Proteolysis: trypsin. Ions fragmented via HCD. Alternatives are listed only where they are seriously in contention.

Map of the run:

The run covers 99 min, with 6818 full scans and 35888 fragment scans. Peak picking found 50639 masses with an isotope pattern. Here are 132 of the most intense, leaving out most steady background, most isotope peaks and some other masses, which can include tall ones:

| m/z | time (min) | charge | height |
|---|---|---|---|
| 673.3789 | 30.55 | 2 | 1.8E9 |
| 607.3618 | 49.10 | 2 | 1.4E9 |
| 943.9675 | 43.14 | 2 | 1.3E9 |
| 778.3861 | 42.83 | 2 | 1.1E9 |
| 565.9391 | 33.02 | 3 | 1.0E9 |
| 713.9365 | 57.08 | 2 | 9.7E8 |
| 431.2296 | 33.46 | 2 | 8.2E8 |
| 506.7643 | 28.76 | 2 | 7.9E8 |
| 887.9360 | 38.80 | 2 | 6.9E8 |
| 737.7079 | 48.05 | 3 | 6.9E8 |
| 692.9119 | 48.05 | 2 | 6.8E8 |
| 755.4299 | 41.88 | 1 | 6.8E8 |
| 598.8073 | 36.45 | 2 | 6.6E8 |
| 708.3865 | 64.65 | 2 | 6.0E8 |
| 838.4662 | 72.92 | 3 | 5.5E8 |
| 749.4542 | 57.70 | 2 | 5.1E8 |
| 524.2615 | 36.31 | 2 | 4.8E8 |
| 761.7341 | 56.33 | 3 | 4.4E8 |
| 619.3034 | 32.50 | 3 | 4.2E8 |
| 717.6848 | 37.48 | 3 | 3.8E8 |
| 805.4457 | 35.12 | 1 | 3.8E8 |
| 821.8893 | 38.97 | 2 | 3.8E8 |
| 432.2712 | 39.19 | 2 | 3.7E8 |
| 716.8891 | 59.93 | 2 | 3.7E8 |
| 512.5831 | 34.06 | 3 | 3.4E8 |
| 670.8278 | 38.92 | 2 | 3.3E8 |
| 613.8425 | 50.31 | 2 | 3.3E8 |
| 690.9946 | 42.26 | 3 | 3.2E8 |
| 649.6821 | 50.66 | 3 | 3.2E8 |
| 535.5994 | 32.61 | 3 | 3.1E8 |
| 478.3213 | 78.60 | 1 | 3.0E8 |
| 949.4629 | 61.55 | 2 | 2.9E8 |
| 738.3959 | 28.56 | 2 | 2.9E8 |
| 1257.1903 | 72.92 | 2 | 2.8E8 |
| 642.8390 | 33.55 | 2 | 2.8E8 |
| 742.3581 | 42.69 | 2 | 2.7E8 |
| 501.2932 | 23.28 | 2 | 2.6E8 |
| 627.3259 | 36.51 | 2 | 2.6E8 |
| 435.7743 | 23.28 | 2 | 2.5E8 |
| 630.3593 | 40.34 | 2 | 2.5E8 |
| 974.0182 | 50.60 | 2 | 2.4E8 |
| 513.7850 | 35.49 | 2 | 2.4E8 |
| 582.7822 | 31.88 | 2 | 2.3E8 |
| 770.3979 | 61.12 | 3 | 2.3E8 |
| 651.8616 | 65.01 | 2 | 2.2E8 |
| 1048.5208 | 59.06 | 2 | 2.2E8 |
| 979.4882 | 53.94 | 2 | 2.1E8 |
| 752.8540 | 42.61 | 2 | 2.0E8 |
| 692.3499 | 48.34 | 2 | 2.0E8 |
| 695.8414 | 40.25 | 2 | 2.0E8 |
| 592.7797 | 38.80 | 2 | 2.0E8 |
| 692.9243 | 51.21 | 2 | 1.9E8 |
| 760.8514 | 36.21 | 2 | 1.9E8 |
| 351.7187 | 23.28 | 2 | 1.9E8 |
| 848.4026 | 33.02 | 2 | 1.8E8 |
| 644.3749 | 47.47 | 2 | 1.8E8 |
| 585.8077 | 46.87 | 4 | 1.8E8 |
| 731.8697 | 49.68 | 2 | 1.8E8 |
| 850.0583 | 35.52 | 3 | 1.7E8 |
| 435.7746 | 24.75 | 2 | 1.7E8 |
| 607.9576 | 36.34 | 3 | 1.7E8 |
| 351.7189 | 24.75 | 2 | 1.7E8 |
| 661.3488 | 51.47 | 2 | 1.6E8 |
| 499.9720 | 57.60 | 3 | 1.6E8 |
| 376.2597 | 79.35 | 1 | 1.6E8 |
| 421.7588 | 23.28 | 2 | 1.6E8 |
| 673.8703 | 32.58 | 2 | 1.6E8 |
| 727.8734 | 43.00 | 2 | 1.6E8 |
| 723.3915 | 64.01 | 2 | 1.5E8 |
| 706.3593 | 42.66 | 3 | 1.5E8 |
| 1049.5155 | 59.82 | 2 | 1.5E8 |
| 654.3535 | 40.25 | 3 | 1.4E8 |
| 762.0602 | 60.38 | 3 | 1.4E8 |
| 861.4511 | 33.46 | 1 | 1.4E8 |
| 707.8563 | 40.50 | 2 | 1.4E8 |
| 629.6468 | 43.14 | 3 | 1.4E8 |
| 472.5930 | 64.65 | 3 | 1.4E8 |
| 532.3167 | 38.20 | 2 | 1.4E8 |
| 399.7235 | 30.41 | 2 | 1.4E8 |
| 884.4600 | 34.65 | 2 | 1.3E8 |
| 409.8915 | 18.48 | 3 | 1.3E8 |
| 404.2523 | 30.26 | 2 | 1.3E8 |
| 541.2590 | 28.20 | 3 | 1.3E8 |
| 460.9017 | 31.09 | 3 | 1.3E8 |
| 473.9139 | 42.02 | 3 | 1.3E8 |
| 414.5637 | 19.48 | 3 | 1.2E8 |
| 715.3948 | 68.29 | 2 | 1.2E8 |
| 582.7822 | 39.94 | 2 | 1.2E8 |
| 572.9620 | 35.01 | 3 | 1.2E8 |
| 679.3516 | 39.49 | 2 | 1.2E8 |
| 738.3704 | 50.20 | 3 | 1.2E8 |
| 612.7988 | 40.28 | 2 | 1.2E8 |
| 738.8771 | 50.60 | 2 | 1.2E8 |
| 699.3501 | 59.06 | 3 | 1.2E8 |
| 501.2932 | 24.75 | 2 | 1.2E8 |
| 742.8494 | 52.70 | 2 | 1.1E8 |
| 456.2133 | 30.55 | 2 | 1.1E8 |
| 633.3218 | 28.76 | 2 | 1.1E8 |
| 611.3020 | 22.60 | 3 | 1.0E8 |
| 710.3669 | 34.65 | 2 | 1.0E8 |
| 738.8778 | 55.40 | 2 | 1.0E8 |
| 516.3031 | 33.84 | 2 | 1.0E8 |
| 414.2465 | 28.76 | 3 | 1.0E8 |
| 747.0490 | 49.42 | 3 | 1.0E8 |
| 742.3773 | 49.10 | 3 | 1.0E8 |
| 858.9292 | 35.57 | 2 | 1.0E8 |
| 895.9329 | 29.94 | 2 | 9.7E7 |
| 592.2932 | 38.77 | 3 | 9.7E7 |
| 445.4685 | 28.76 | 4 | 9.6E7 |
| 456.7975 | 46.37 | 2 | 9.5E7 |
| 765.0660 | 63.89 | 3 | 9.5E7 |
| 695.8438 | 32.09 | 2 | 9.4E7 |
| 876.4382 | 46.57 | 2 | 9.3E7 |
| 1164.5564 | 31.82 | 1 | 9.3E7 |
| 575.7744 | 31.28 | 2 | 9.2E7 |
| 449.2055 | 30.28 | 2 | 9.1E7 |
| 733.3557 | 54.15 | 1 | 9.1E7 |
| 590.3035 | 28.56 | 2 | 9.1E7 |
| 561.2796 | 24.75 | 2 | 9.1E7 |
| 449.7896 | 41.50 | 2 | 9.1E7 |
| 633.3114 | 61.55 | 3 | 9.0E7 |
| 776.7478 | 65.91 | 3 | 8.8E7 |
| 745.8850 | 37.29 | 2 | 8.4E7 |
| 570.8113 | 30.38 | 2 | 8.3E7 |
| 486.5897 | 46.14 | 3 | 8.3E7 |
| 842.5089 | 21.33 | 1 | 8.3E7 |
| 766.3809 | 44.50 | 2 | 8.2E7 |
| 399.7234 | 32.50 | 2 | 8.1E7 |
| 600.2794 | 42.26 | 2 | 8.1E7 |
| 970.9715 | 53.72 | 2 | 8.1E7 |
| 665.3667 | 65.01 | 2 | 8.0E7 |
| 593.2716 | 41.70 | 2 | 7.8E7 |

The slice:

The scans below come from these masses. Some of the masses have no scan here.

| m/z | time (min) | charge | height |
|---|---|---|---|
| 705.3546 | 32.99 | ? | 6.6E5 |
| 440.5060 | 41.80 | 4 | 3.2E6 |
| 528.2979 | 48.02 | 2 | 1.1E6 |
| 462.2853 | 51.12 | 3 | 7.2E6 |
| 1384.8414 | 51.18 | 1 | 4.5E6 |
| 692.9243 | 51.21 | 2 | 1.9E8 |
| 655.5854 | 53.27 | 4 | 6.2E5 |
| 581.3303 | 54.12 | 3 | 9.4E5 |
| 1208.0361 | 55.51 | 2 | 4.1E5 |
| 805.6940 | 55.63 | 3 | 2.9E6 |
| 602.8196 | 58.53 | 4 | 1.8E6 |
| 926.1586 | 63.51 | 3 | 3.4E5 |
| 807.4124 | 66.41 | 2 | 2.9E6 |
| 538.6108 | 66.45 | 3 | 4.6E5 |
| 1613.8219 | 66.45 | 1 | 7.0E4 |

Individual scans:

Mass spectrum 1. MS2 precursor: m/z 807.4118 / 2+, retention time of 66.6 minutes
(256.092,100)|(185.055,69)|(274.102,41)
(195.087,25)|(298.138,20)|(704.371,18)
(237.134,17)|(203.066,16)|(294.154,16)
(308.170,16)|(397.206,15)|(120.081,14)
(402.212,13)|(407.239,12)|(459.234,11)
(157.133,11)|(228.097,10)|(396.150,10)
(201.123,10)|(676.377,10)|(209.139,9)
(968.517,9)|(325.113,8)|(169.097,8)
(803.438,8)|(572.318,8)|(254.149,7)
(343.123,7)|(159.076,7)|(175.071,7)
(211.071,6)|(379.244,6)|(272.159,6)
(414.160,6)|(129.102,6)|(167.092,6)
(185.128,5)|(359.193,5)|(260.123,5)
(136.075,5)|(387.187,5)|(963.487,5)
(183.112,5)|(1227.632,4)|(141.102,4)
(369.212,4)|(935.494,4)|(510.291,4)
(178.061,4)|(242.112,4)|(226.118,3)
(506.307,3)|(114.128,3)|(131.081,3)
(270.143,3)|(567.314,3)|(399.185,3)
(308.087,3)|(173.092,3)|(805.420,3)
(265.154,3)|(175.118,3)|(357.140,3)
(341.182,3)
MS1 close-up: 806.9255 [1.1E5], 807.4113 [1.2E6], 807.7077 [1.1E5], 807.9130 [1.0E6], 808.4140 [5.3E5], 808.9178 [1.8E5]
Candidate: DSAISATPAEVLGHVF
Conf.: 99%
Peak identities:
(256.092,100) <b_3-H2O>|(185.055,69) <b_2-H2O>|(274.102,41) <b_3>
(195.087,25) <internal-GH>|(298.138,20) <internal-PAE>|(704.371,18) <?>
(237.134,17) <internal-HV>|(203.066,16) <b_2>|(294.154,16) <internal-GHV>
(308.170,16) <internal-LGH>|(397.206,15) <internal-PAEV>|(120.081,14) <immonium F>
(402.212,13) <y_3>|(407.239,12) <internal-VLGH>|(459.234,11) <y_4>
(157.133,11) <internal-AI-CO>|(228.097,10) <?>|(396.150,10) <?>
(201.123,10) <internal-IS>|(676.377,10) <?>|(209.139,9) <internal-HV-CO>
(968.517,9) <y_9>|(325.113,8) <?>|(169.097,8) <internal-PA>
(803.438,8) <?>|(572.318,8) <y_5>|(254.149,7) <internal-SAI-H2O>
(343.123,7) <?>|(159.076,7) <internal-SA>|(175.071,7) <a_2>
(211.071,6) <?>|(379.244,6) <?>|(272.159,6) <internal-SAI>
(414.160,6) <?>|(129.102,6) <?>|(167.092,6) <internal-GH-CO>
(185.128,5) <internal-AI>|(359.193,5) <a_4>|(260.123,5) <internal-SAT>
(136.075,5) <?>|(387.187,5) <b_4>|(963.487,5) <?>
(183.112,5) <internal-IS-H2O>|(1227.632,4) <y_12>|(141.102,4) <internal-PA-CO>
(369.212,4) <?>|(935.494,4) <?>|(510.291,4) <internal-PAEVL>
(178.061,4) <?>|(242.112,4) <internal-SAT-H2O>|(226.118,3) <?>
(506.307,3) <?>|(114.128,3) <?>|(131.081,3) <internal-SA-CO>
(270.143,3) <internal-ATP>|(567.314,3) <internal-PAEVLG>|(399.185,3) <internal-TPAE>
(308.087,3) <?>|(173.092,3) <internal-AT>|(805.420,3) <?>
(265.154,3) <y_2>|(175.118,3) <?>|(357.140,3) <?>
(341.182,3) <internal-ATPA>

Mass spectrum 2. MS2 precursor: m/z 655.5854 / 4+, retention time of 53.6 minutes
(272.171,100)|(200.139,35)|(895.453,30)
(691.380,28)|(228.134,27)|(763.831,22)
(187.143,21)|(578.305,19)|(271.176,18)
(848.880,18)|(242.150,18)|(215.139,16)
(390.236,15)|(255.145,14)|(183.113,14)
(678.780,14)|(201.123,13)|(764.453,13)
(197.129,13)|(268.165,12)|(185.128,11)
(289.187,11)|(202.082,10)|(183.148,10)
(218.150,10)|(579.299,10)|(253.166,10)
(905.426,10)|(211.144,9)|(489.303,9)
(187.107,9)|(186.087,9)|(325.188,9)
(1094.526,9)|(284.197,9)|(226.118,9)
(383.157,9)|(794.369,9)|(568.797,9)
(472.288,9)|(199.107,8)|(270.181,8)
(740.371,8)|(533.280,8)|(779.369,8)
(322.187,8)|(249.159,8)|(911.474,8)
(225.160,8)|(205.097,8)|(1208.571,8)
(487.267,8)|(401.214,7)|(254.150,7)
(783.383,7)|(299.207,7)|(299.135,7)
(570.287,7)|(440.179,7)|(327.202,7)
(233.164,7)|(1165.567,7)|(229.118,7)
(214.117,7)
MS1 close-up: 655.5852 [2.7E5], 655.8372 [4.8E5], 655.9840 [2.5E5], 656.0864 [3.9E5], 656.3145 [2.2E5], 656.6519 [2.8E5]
Candidate: AKAPVQAHFGELDNFVGFSDVTAAK
Conf.: 90%
Peak identities:
(272.171,100) <?>|(200.139,35) <b_2>|(895.453,30) <y_9>
(691.380,28) <?>|(228.134,27) <?>|(763.831,22) <?>
(187.143,21) <?>|(578.305,19) <?>|(271.176,18) <b_3>
(848.880,18) <?>|(242.150,18) <?>|(215.139,16) <?>
(390.236,15) <y_4>|(255.145,14) <?>|(183.113,14) <b_2-NH3>
(678.780,14) <?>|(201.123,13) <y_2-NH3>|(764.453,13) <?>
(197.129,13) <?>|(268.165,12) <internal-APV>|(185.128,11) <?>
(289.187,11) <y_3>|(202.082,10) <?>|(183.148,10) <?>
(218.150,10) <y_2>|(579.299,10) <?>|(253.166,10) <b_3-H2O>
(905.426,10) <?>|(211.144,9) <?>|(489.303,9) <y_5>
(187.107,9) <y_4-NH3++>|(186.087,9) <?>|(325.188,9) <b_7-NH3++>
(1094.526,9) <?>|(284.197,9) <?>|(226.118,9) <?>
(383.157,9) <?>|(794.369,9) <?>|(568.797,9) <b_11++>
(472.288,9) <?>|(199.107,8) <?>|(270.181,8) <?>
(740.371,8) <?>|(533.280,8) <internal-PVQAH>|(779.369,8) <?>
(322.187,8) <?>|(249.159,8) <?>|(911.474,8) <?>
(225.160,8) <?>|(205.097,8) <?>|(1208.571,8) <?>
(487.267,8) <?>|(401.214,7) <?>|(254.150,7) <b_3-NH3>
(783.383,7) <?>|(299.207,7) <?>|(299.135,7) <?>
(570.287,7) <?>|(440.179,7) <?>|(327.202,7) <?>
(233.164,7) <?>|(1165.567,7) <?>|(229.118,7) <?>
(214.117,7) <?>

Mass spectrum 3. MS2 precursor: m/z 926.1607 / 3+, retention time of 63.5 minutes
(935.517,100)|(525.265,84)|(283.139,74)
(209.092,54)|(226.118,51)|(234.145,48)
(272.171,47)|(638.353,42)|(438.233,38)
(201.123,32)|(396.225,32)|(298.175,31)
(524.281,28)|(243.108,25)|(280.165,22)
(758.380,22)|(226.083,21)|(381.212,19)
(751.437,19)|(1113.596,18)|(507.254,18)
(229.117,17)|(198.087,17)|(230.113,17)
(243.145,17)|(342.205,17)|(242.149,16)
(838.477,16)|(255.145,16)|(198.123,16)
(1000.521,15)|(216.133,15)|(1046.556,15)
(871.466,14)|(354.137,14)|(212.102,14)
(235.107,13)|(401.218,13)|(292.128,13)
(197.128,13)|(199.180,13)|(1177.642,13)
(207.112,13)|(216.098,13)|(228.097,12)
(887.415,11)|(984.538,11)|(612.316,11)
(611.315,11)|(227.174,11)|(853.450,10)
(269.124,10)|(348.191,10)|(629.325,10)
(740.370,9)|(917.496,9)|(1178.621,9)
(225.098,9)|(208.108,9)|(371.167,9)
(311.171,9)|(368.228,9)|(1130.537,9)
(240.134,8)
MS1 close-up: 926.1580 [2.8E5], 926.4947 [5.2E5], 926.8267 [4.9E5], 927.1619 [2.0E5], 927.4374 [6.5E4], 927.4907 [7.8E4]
Candidate: NKPGQLQSFLLSGTQNQPSLLSGFSK
Conf.: 99%
Peak identities:
(935.517,100) <y_9>|(525.265,84) <y_5>|(283.139,74) <internal-PGQ>
(209.092,54) <?>|(226.118,51) <b_2-NH3>|(234.145,48) <y_2>
(272.171,47) <?>|(638.353,42) <b_6>|(438.233,38) <y_4>
(201.123,32) <internal-LS>|(396.225,32) <internal-PGQL>|(298.175,31) <internal-PSL>
(524.281,28) <internal-PGQLQ>|(243.108,25) <internal-QN>|(280.165,22) <internal-PSL-H2O>
(758.380,22) <?>|(226.083,21) <?>|(381.212,19) <y_3>
(751.437,19) <y_7>|(1113.596,18) <b_10>|(507.254,18) <y_5-H2O>
(229.117,17) <?>|(198.087,17) <internal-QS-H2O>|(230.113,17) <internal-TQ>
(243.145,17) <b_2>|(342.205,17) <?>|(242.149,16) <internal-QL>
(838.477,16) <?>|(255.145,16) <?>|(198.123,16) <?>
(1000.521,15) <b_9>|(216.133,15) <y_2-H2O>|(1046.556,15) <y_10-NH3>
(871.466,14) <?>|(354.137,14) <?>|(212.102,14) <internal-TQ-H2O>
(235.107,13) <internal-SF>|(401.218,13) <?>|(292.128,13) <internal-SGF>
(197.128,13) <?>|(199.180,13) <internal-LL-CO>|(1177.642,13) <?>
(207.112,13) <internal-SF-CO>|(216.098,13) <internal-QS>|(228.097,12) <?>
(887.415,11) <?>|(984.538,11) <?>|(612.316,11) <?>
(611.315,11) <internal-PGQLQS>|(227.174,11) <internal-LL>|(853.450,10) <b_8>
(269.124,10) <?>|(348.191,10) <internal-SFL>|(629.325,10) <?>
(740.370,9) <?>|(917.496,9) <y_9-H2O>|(1178.621,9) <?>
(225.098,9) <?>|(208.108,9) <?>|(371.167,9) <internal-QNQ>
(311.171,9) <b_6-NH3++>|(368.228,9) <?>|(1130.537,9) <?>
(240.134,8) <?>

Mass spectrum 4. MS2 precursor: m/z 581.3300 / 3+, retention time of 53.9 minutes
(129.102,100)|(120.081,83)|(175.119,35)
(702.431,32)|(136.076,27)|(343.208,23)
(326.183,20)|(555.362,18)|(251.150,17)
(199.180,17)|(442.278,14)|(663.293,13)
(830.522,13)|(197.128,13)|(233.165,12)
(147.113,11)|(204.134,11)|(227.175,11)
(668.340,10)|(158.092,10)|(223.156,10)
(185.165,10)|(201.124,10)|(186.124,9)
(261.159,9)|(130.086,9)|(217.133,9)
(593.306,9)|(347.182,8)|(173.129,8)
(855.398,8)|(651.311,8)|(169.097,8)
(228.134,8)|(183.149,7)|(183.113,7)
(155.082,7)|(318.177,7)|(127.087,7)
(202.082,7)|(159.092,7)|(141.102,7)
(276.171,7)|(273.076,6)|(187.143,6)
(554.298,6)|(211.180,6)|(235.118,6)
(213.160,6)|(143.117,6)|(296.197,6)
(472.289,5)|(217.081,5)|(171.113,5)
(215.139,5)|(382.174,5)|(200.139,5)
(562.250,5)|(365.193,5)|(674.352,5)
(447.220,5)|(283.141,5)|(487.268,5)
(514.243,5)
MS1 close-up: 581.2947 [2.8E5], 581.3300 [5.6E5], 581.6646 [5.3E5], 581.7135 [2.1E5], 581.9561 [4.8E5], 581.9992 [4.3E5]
Candidate: [Gln->pyro-Glu]-QLKSNNPFKFLVPAR
Conf.: 99%
Peak identities:
(129.102,100) <?>|(120.081,83) <immonium F>|(175.119,35) <y_1>
(702.431,32) <y_6>|(136.076,27) <?>|(343.208,23) <y_3>
(326.183,20) <y_3-NH3>|(555.362,18) <y_5>|(251.150,17) <?>
(199.180,17) <?>|(442.278,14) <y_4>|(663.293,13) <?>
(830.522,13) <y_7>|(197.128,13) <a_2>|(233.165,12) <?>
(147.113,11) <?>|(204.134,11) <?>|(227.175,11) <?>
(668.340,10) <b_6>|(158.092,10) <y_1-NH3>|(223.156,10) <?>
(185.165,10) <?>|(201.124,10) <?>|(186.124,9) <?>
(261.159,9) <?>|(130.086,9) <?>|(217.133,9) <?>
(593.306,9) <?>|(347.182,8) <?>|(173.129,8) <?>
(855.398,8) <?>|(651.311,8) <b_6-NH3>|(169.097,8) <?>
(228.134,8) <?>|(183.149,7) <?>|(183.113,7) <?>
(155.082,7) <?>|(318.177,7) <?>|(127.087,7) <?>
(202.082,7) <?>|(159.092,7) <?>|(141.102,7) <?>
(276.171,7) <?>|(273.076,6) <?>|(187.143,6) <?>
(554.298,6) <b_5>|(211.180,6) <?>|(235.118,6) <?>
(213.160,6) <?>|(143.117,6) <?>|(296.197,6) <?>
(472.289,5) <?>|(217.081,5) <?>|(171.113,5) <?>
(215.139,5) <?>|(382.174,5) <?>|(200.139,5) <?>
(562.250,5) <?>|(365.193,5) <?>|(674.352,5) <?>
(447.220,5) <?>|(283.141,5) <?>|(487.268,5) <internal-NPFK>
(514.243,5) <?>
Another precursor seems to contribute: HLNLDFDLITDENGK, charge 3, m/z 581.96; its peaks: y_1 147.113, y_2 204.134, b_2 251.150, y_3 318.177, b_3 365.193, y_4 447.220, y_5 562.250, b_5 593.306, y_6 663.293, b_7 855.398

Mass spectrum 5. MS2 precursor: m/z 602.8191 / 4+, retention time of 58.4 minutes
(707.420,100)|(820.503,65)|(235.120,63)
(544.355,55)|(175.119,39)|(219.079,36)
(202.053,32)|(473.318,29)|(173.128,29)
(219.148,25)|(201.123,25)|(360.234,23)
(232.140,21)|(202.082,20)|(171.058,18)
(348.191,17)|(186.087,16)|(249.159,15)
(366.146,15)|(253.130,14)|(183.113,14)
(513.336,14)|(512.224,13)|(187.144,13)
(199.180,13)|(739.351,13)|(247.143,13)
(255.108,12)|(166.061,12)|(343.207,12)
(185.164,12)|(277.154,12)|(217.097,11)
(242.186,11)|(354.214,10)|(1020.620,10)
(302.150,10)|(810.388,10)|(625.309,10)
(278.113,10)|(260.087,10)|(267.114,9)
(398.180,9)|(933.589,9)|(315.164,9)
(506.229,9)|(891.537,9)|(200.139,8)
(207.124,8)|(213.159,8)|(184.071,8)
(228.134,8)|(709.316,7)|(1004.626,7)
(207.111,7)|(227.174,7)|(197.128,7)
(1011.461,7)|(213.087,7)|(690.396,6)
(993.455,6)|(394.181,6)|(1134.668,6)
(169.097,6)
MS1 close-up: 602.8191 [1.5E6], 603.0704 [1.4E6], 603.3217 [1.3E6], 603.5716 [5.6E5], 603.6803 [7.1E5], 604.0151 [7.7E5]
Candidate: AM[Oxidation]FVPHYNLNANSIIYALKGR
Conf.: 50%
Competing matches: AM[Oxidation]FVPHYNLNANSILYALKGR, 50%
Peak identities under the best match:
(707.420,100) <y_6>|(820.503,65) <y_7>|(235.120,63) <internal-PH>
(544.355,55) <y_5>|(175.119,39) <y_1>|(219.079,36) <b_2>
(202.053,32) <?>|(473.318,29) <y_4>|(173.128,29) <internal-SI-CO>
(219.148,25) <internal-FV-CO>|(201.123,25) <internal-SI>|(360.234,23) <y_3>
(232.140,21) <y_2>|(202.082,20) <internal-NS>|(171.058,18) <?>
(348.191,17) <internal-IYA>|(186.087,16) <internal-NA>|(249.159,15) <internal-IY-CO>
(366.146,15) <b_3>|(253.130,14) <?>|(183.113,14) <internal-SI-H2O>
(513.336,14) <?>|(512.224,13) <internal-PHYN>|(187.144,13) <?>
(199.180,13) <internal-II-CO>|(739.351,13) <internal-PHYNLN>|(247.143,13) <internal-FV>
(255.108,12) <?>|(166.061,12) <?>|(343.207,12) <y_3-NH3>
(185.164,12) <?>|(277.154,12) <internal-IY>|(217.097,11) <?>
(242.186,11) <internal-LK>|(354.214,10) <y_6++>|(1020.620,10) <y_9>
(302.150,10) <b_3-CH4SO>|(810.388,10) <?>|(625.309,10) <internal-PHYNL>
(278.113,10) <internal-YN>|(260.087,10) <?>|(267.114,9) <?>
(398.180,9) <internal-PHY>|(933.589,9) <y_8>|(315.164,9) <internal-NSI>
(506.229,9) <?>|(891.537,9) <?>|(200.139,8) <internal-NL-CO>
(207.124,8) <internal-PH-CO>|(213.159,8) <?>|(184.071,8) <internal-NS-H2O>
(228.134,8) <internal-NL>|(709.316,7) <?>|(1004.626,7) <?>
(207.111,7) <?>|(227.174,7) <internal-II>|(197.128,7) <internal-VP>
(1011.461,7) <?>|(213.087,7) <?>|(690.396,6) <y_6-NH3>
(993.455,6) <?>|(394.181,6) <internal-M[Oxidation]FV>|(1134.668,6) <y_10>
(169.097,6) <?>

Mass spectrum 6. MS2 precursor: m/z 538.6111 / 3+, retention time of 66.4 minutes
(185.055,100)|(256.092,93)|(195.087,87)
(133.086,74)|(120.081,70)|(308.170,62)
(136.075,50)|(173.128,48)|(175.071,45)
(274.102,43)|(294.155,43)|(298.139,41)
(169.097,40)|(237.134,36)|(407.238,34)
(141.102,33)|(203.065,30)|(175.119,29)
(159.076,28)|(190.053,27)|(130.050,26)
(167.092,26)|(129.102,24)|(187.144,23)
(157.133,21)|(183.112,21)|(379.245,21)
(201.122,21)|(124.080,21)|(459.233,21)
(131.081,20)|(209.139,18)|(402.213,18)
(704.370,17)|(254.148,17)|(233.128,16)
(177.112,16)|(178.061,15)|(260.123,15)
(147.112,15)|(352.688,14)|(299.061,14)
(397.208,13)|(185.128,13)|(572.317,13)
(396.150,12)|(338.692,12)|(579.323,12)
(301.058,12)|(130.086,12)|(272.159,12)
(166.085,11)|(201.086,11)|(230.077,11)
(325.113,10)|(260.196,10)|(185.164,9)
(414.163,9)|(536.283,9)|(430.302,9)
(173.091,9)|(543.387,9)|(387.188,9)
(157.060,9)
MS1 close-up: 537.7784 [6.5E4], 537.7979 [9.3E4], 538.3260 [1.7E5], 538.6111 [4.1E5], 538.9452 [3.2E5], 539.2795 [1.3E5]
Same neutral mass as scan 1, in a different charge state and at about the same time. Recurring here: scan 1's b_2, b_3, b_4, y_3, y_4 and y_5.
Candidate: DSAISATPAEVLGHVF
Conf.: 90%
Peak identities:
(185.055,100) <b_2-H2O>|(256.092,93) <b_3-H2O>|(195.087,87) <?>
(133.086,74) <?>|(120.081,70) <immonium F>|(308.170,62) <internal-LGH>
(136.075,50) <?>|(173.128,48) <?>|(175.071,45) <a_2>
(274.102,43) <b_3>|(294.155,43) <internal-GHV>|(298.139,41) <internal-PAE>
(169.097,40) <?>|(237.134,36) <?>|(407.238,34) <internal-VLGH>
(141.102,33) <?>|(203.065,30) <b_2>|(175.119,29) <?>
(159.076,28) <?>|(190.053,27) <?>|(130.050,26) <?>
(167.092,26) <?>|(129.102,24) <?>|(187.144,23) <?>
(157.133,21) <?>|(183.112,21) <?>|(379.245,21) <?>
(201.122,21) <?>|(124.080,21) <?>|(459.233,21) <y_4>
(131.081,20) <?>|(209.139,18) <?>|(402.213,18) <y_3>
(704.370,17) <?>|(254.148,17) <internal-SAI-H2O>|(233.128,16) <?>
(177.112,16) <?>|(178.061,15) <?>|(260.123,15) <internal-SAT>
(147.112,15) <?>|(352.688,14) <?>|(299.061,14) <?>
(397.208,13) <internal-PAEV>|(185.128,13) <?>|(572.317,13) <y_5>
(396.150,12) <?>|(338.692,12) <?>|(579.323,12) <?>
(301.058,12) <?>|(130.086,12) <?>|(272.159,12) <internal-SAI>
(166.085,11) <y_1>|(201.086,11) <?>|(230.077,11) <?>
(325.113,10) <?>|(260.196,10) <?>|(185.164,9) <?>
(414.163,9) <?>|(536.283,9) <?>|(430.302,9) <?>
(173.091,9) <?>|(543.387,9) <?>|(387.188,9) <b_4>
(157.060,9) <?>

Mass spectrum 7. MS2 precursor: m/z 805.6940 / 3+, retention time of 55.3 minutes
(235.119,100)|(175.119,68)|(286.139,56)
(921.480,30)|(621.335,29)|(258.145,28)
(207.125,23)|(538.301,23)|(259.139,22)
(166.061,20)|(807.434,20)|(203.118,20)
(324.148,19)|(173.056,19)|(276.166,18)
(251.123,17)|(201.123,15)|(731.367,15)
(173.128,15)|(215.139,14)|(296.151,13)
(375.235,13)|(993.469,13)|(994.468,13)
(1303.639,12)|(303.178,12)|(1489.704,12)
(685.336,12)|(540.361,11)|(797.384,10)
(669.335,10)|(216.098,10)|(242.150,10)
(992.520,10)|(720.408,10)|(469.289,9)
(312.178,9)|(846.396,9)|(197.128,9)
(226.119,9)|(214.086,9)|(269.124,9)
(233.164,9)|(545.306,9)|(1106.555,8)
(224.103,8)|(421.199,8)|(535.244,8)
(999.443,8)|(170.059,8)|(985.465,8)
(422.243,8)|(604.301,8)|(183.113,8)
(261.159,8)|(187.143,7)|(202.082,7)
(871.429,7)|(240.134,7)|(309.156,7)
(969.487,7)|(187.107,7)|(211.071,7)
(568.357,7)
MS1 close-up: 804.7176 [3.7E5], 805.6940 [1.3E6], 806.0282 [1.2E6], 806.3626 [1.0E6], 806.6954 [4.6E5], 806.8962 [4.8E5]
Candidate: DGIFMPHWNM[Oxidation]NANSVM[Oxidation]YVTR
Conf.: 55%
Competing matches: DGIFM[Oxidation]PHWNMNANSVM[Oxidation]YVTR, 25%
Peak identities under the best match:
(235.119,100) <?>|(175.119,68) <y_1>|(286.139,56) <b_3>
(921.480,30) <y_8-CH4SO>|(621.335,29) <y_5-CH4SO>|(258.145,28) <a_3>
(207.125,23) <?>|(538.301,23) <y_4>|(259.139,22) <y_2-NH3>
(166.061,20) <?>|(807.434,20) <y_7-CH4SO>|(203.118,20) <?>
(324.148,19) <?>|(173.056,19) <b_2>|(276.166,18) <y_2>
(251.123,17) <?>|(201.123,15) <?>|(731.367,15) <?>
(173.128,15) <?>|(215.139,14) <?>|(296.151,13) <?>
(375.235,13) <y_3>|(993.469,13) <?>|(994.468,13) <?>
(1303.639,12) <?>|(303.178,12) <?>|(1489.704,12) <?>
(685.336,12) <y_5>|(540.361,11) <?>|(797.384,10) <?>
(669.335,10) <?>|(216.098,10) <?>|(242.150,10) <?>
(992.520,10) <y_9-CH4SO>|(720.408,10) <y_6-CH4SO>|(469.289,9) <?>
(312.178,9) <?>|(846.396,9) <?>|(197.128,9) <?>
(226.119,9) <?>|(214.086,9) <?>|(269.124,9) <?>
(233.164,9) <?>|(545.306,9) <?>|(1106.555,8) <y_10-CH4SO>
(224.103,8) <?>|(421.199,8) <internal-PHW>|(535.244,8) <internal-PHWN>
(999.443,8) <?>|(170.059,8) <?>|(985.465,8) <y_8>
(422.243,8) <?>|(604.301,8) <?>|(183.113,8) <?>
(261.159,8) <?>|(187.143,7) <?>|(202.082,7) <?>
(871.429,7) <y_7>|(240.134,7) <?>|(309.156,7) <?>
(969.487,7) <?>|(187.107,7) <?>|(211.071,7) <?>
(568.357,7) <?>

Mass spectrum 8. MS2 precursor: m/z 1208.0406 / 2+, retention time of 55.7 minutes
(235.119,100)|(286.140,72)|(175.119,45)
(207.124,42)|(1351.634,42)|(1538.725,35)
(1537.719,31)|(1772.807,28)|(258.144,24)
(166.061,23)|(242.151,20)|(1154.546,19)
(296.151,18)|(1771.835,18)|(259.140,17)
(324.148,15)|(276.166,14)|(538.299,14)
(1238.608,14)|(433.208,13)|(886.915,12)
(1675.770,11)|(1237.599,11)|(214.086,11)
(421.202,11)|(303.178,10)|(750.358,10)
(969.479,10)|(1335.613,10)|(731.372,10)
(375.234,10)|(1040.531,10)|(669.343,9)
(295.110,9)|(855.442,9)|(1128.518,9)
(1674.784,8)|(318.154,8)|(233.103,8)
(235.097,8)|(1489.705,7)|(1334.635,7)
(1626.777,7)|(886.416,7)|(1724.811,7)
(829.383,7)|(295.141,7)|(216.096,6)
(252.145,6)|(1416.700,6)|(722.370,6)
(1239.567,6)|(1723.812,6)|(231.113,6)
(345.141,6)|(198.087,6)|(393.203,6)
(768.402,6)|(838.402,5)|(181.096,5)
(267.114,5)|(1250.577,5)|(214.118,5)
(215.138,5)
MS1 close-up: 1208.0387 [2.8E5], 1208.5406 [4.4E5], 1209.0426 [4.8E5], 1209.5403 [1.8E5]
Candidate: DGIFM[Oxidation]PHWNM[Oxidation]NANSVMYVTR
Conf.: 95%
Peak identities:
(235.119,100) <?>|(286.140,72) <b_3>|(175.119,45) <y_1>
(207.124,42) <?>|(1351.634,42) <y_12-CH4SO>|(1538.725,35) <y_13-CH4SO iso1>
(1537.719,31) <y_13-CH4SO>|(1772.807,28) <?>|(258.144,24) <a_3>
(166.061,23) <?>|(242.151,20) <?>|(1154.546,19) <y_10>
(296.151,18) <?>|(1771.835,18) <y_15-CH4SO>|(259.140,17) <y_2-NH3>
(324.148,15) <?>|(276.166,14) <y_2>|(538.299,14) <y_4>
(1238.608,14) <y_11-CH4SO iso1>|(433.208,13) <b_4>|(886.915,12) <?>
(1675.770,11) <?>|(1237.599,11) <y_11-CH4SO>|(214.086,11) <?>
(421.202,11) <internal-PHW>|(303.178,10) <?>|(750.358,10) <b_7-CH4SO>
(969.479,10) <y_8>|(1335.613,10) <?>|(731.372,10) <?>
(375.234,10) <y_3>|(1040.531,10) <y_9>|(669.343,9) <y_5>
(295.110,9) <?>|(855.442,9) <y_7>|(1128.518,9) <?>
(1674.784,8) <y_14-CH4SO>|(318.154,8) <?>|(233.103,8) <?>
(235.097,8) <?>|(1489.705,7) <?>|(1334.635,7) <?>
(1626.777,7) <?>|(886.416,7) <?>|(1724.811,7) <?>
(829.383,7) <?>|(295.141,7) <?>|(216.096,6) <?>
(252.145,6) <?>|(1416.700,6) <?>|(722.370,6) <?>
(1239.567,6) <?>|(1723.812,6) <?>|(231.113,6) <?>
(345.141,6) <?>|(198.087,6) <?>|(393.203,6) <?>
(768.402,6) <y_6>|(838.402,5) <y_7-NH3>|(181.096,5) <?>
(267.114,5) <?>|(1250.577,5) <?>|(214.118,5) <?>
(215.138,5) <?>

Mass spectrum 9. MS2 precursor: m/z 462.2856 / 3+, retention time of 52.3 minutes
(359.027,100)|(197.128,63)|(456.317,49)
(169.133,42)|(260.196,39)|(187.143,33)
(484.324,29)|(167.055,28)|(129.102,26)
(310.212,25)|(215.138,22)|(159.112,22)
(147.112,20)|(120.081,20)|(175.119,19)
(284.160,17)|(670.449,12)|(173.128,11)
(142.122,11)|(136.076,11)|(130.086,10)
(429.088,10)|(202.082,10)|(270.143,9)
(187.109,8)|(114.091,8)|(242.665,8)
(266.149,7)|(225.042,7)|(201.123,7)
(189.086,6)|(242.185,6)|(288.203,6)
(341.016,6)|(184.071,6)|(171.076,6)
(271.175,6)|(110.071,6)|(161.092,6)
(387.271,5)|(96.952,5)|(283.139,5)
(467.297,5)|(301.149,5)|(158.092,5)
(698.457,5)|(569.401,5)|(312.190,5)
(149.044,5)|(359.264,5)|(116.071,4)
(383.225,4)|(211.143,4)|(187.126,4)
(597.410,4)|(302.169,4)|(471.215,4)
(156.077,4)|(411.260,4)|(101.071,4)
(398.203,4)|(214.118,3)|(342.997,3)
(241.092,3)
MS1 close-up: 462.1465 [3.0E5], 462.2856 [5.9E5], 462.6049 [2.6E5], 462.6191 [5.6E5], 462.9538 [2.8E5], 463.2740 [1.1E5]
Candidate: ITSVNSLTLPVLK
Conf.: 99%
Peak identities:
(359.027,100) <?>|(197.128,63) <b_2-H2O>|(456.317,49) <y_4>
(169.133,42) <?>|(260.196,39) <y_2>|(187.143,33) <a_2>
(484.324,29) <?>|(167.055,28) <?>|(129.102,26) <y_1-H2O>
(310.212,25) <internal-LPV>|(215.138,22) <b_2>|(159.112,22) <?>
(147.112,20) <y_1>|(120.081,20) <?>|(175.119,19) <?>
(284.160,17) <b_3-H2O>|(670.449,12) <y_6>|(173.128,11) <?>
(142.122,11) <?>|(136.076,11) <?>|(130.086,10) <y_1-NH3>
(429.088,10) <?>|(202.082,10) <?>|(270.143,9) <?>
(187.109,8) <?>|(114.091,8) <?>|(242.665,8) <?>
(266.149,7) <?>|(225.042,7) <?>|(201.123,7) <?>
(189.086,6) <?>|(242.185,6) <y_2-H2O>|(288.203,6) <?>
(341.016,6) <?>|(184.071,6) <?>|(171.076,6) <?>
(271.175,6) <?>|(110.071,6) <?>|(161.092,6) <?>
(387.271,5) <?>|(96.952,5) <?>|(283.139,5) <internal-SVN-H2O>
(467.297,5) <?>|(301.149,5) <internal-SVN>|(158.092,5) <?>
(698.457,5) <?>|(569.401,5) <y_5>|(312.190,5) <internal-TLP>
(149.044,5) <?>|(359.264,5) <y_3>|(116.071,4) <?>
(383.225,4) <b_4-H2O>|(211.143,4) <?>|(187.126,4) <?>
(597.410,4) <?>|(302.169,4) <b_3>|(471.215,4) <?>
(156.077,4) <?>|(411.260,4) <internal-TLPV>|(101.071,4) <?>
(398.203,4) <?>|(214.118,3) <?>|(342.997,3) <?>
(241.092,3) <?>

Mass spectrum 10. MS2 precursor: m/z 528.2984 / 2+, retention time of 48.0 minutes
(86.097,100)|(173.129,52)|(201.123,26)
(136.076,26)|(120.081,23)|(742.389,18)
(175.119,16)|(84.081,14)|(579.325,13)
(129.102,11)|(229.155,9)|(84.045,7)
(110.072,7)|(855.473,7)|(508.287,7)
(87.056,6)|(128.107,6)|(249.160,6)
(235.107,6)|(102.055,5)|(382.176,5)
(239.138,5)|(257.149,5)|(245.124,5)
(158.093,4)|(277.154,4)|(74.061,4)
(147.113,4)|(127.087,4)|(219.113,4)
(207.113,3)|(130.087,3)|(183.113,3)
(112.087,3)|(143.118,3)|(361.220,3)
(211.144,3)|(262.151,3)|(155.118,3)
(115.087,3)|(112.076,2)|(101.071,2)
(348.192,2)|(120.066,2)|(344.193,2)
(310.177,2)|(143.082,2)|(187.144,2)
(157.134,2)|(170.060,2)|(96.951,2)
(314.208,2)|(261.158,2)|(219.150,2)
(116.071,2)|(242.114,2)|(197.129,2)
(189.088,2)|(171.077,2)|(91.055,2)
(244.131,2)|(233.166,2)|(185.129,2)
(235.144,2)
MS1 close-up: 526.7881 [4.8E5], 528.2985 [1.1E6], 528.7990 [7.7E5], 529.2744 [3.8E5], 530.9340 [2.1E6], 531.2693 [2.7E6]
Candidate: SLIYAFVSR
Conf.: 99%
Peak identities:
(86.097,100) <immonium L/I>|(173.129,52) <a_2>|(201.123,26) <b_2>
(136.076,26) <immonium Y>|(120.081,23) <immonium F>|(742.389,18) <y_6>
(175.119,16) <y_1>|(84.081,14) <?>|(579.325,13) <y_5>
(129.102,11) <?>|(229.155,9) <?>|(84.045,7) <?>
(110.072,7) <?>|(855.473,7) <y_7>|(508.287,7) <y_4>
(87.056,6) <?>|(128.107,6) <?>|(249.160,6) <internal-IY-CO>
(235.107,6) <internal-YA>|(102.055,5) <?>|(382.176,5) <internal-YAF>
(239.138,5) <?>|(257.149,5) <?>|(245.124,5) <y_2-NH3>
(158.093,4) <y_1-NH3>|(277.154,4) <internal-IY>|(74.061,4) <?>
(147.113,4) <?>|(127.087,4) <?>|(219.113,4) <internal-AF>
(207.113,3) <internal-YA-CO>|(130.087,3) <?>|(183.113,3) <b_2-H2O>
(112.087,3) <immonium R-NH3>|(143.118,3) <?>|(361.220,3) <y_3>
(211.144,3) <?>|(262.151,3) <y_2>|(155.118,3) <?>
(115.087,3) <?>|(112.076,2) <?>|(101.071,2) <?>
(348.192,2) <internal-IYA>|(120.066,2) <?>|(344.193,2) <y_3-NH3>
(310.177,2) <?>|(143.082,2) <?>|(187.144,2) <?>
(157.134,2) <?>|(170.060,2) <?>|(96.951,2) <?>
(314.208,2) <b_3>|(261.158,2) <?>|(219.150,2) <?>
(116.071,2) <?>|(242.114,2) <?>|(197.129,2) <?>
(189.088,2) <?>|(171.077,2) <?>|(91.055,2) <?>
(244.131,2) <?>|(233.166,2) <?>|(185.129,2) <?>
(235.144,2) <?>

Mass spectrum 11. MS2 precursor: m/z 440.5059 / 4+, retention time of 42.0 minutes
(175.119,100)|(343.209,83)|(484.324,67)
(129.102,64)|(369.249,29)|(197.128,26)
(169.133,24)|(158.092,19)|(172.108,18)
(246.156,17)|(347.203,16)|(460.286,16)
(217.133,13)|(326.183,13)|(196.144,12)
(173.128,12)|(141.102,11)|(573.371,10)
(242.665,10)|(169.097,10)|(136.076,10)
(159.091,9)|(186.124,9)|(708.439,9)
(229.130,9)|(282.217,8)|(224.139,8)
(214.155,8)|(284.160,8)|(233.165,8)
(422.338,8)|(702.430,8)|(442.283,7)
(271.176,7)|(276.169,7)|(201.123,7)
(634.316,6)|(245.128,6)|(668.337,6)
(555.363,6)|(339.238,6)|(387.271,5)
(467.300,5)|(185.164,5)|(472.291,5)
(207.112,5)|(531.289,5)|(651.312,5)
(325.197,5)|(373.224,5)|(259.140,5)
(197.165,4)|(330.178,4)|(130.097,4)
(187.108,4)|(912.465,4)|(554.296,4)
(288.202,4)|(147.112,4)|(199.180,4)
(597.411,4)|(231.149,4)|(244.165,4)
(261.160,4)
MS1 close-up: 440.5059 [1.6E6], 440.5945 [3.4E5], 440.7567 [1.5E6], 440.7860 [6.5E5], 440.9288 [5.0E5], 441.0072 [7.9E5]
Compared with scan 4, the neutral mass is about 17.03 Da heavier. Recurring here: that scan's y_1, y_3, y_5 and y_6.
Candidate: QLKSNNPFKFLVPAR
Conf.: 90%
Peak identities:
(175.119,100) <y_1>|(343.209,83) <y_3>|(484.324,67) <?>
(129.102,64) <?>|(369.249,29) <?>|(197.128,26) <?>
(169.133,24) <?>|(158.092,19) <y_1-NH3>|(172.108,18) <y_3++>
(246.156,17) <y_2>|(347.203,16) <?>|(460.286,16) <?>
(217.133,13) <?>|(326.183,13) <y_3-NH3>|(196.144,12) <?>
(173.128,12) <?>|(141.102,11) <?>|(573.371,10) <?>
(242.665,10) <?>|(169.097,10) <?>|(136.076,10) <?>
(159.091,9) <?>|(186.124,9) <?>|(708.439,9) <?>
(229.130,9) <y_2-NH3>|(282.217,8) <?>|(224.139,8) <b_2-H2O>
(214.155,8) <a_2>|(284.160,8) <?>|(233.165,8) <?>
(422.338,8) <?>|(702.430,8) <y_6>|(442.283,7) <?>
(271.176,7) <?>|(276.169,7) <?>|(201.123,7) <?>
(634.316,6) <?>|(245.128,6) <?>|(668.337,6) <b_6-NH3>
(555.363,6) <y_5>|(339.238,6) <?>|(387.271,5) <?>
(467.300,5) <?>|(185.164,5) <?>|(472.291,5) <?>
(207.112,5) <?>|(531.289,5) <?>|(651.312,5) <?>
(325.197,5) <y_3-H2O>|(373.224,5) <internal-PFK>|(259.140,5) <?>
(197.165,4) <?>|(330.178,4) <internal-KSN>|(130.097,4) <?>
(187.108,4) <?>|(912.465,4) <b_8-NH3>|(554.296,4) <b_5-NH3>
(288.202,4) <?>|(147.112,4) <?>|(199.180,4) <?>
(597.411,4) <?>|(231.149,4) <?>|(244.165,4) <?>
(261.160,4) <?>

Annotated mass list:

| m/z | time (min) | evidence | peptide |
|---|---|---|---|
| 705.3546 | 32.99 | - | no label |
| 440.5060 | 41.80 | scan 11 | QLKSNNPFKFLVPAR |
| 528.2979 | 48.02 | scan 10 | SLIYAFVSR |
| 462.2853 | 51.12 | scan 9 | ITSVNSLTLPVLK |
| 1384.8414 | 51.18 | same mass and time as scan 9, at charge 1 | ITSVNSLTLPVLK |
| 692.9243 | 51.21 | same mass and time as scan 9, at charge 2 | ITSVNSLTLPVLK |
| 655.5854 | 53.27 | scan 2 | AKAPVQAHFGELDNFVGFSDVTAAK |
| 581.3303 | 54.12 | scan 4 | [Gln->pyro-Glu]-QLKSNNPFKFLVPAR |
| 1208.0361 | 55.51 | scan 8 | DGIFM[Oxidation]PHWNM[Oxidation]NANSVMYVTR |
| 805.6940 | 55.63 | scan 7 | DGIFMPHWNM[Oxidation]NANSVM[Oxidation]YVTR (site uncertain) |
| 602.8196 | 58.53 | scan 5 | AM[Oxidation]FVPHYNLNANSIIYALKGR (I or L uncertain) |
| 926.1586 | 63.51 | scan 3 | NKPGQLQSFLLSGTQNQPSLLSGFSK |
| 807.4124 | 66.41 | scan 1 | DSAISATPAEVLGHVF |
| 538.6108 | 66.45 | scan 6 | DSAISATPAEVLGHVF |
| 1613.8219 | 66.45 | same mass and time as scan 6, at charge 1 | DSAISATPAEVLGHVF |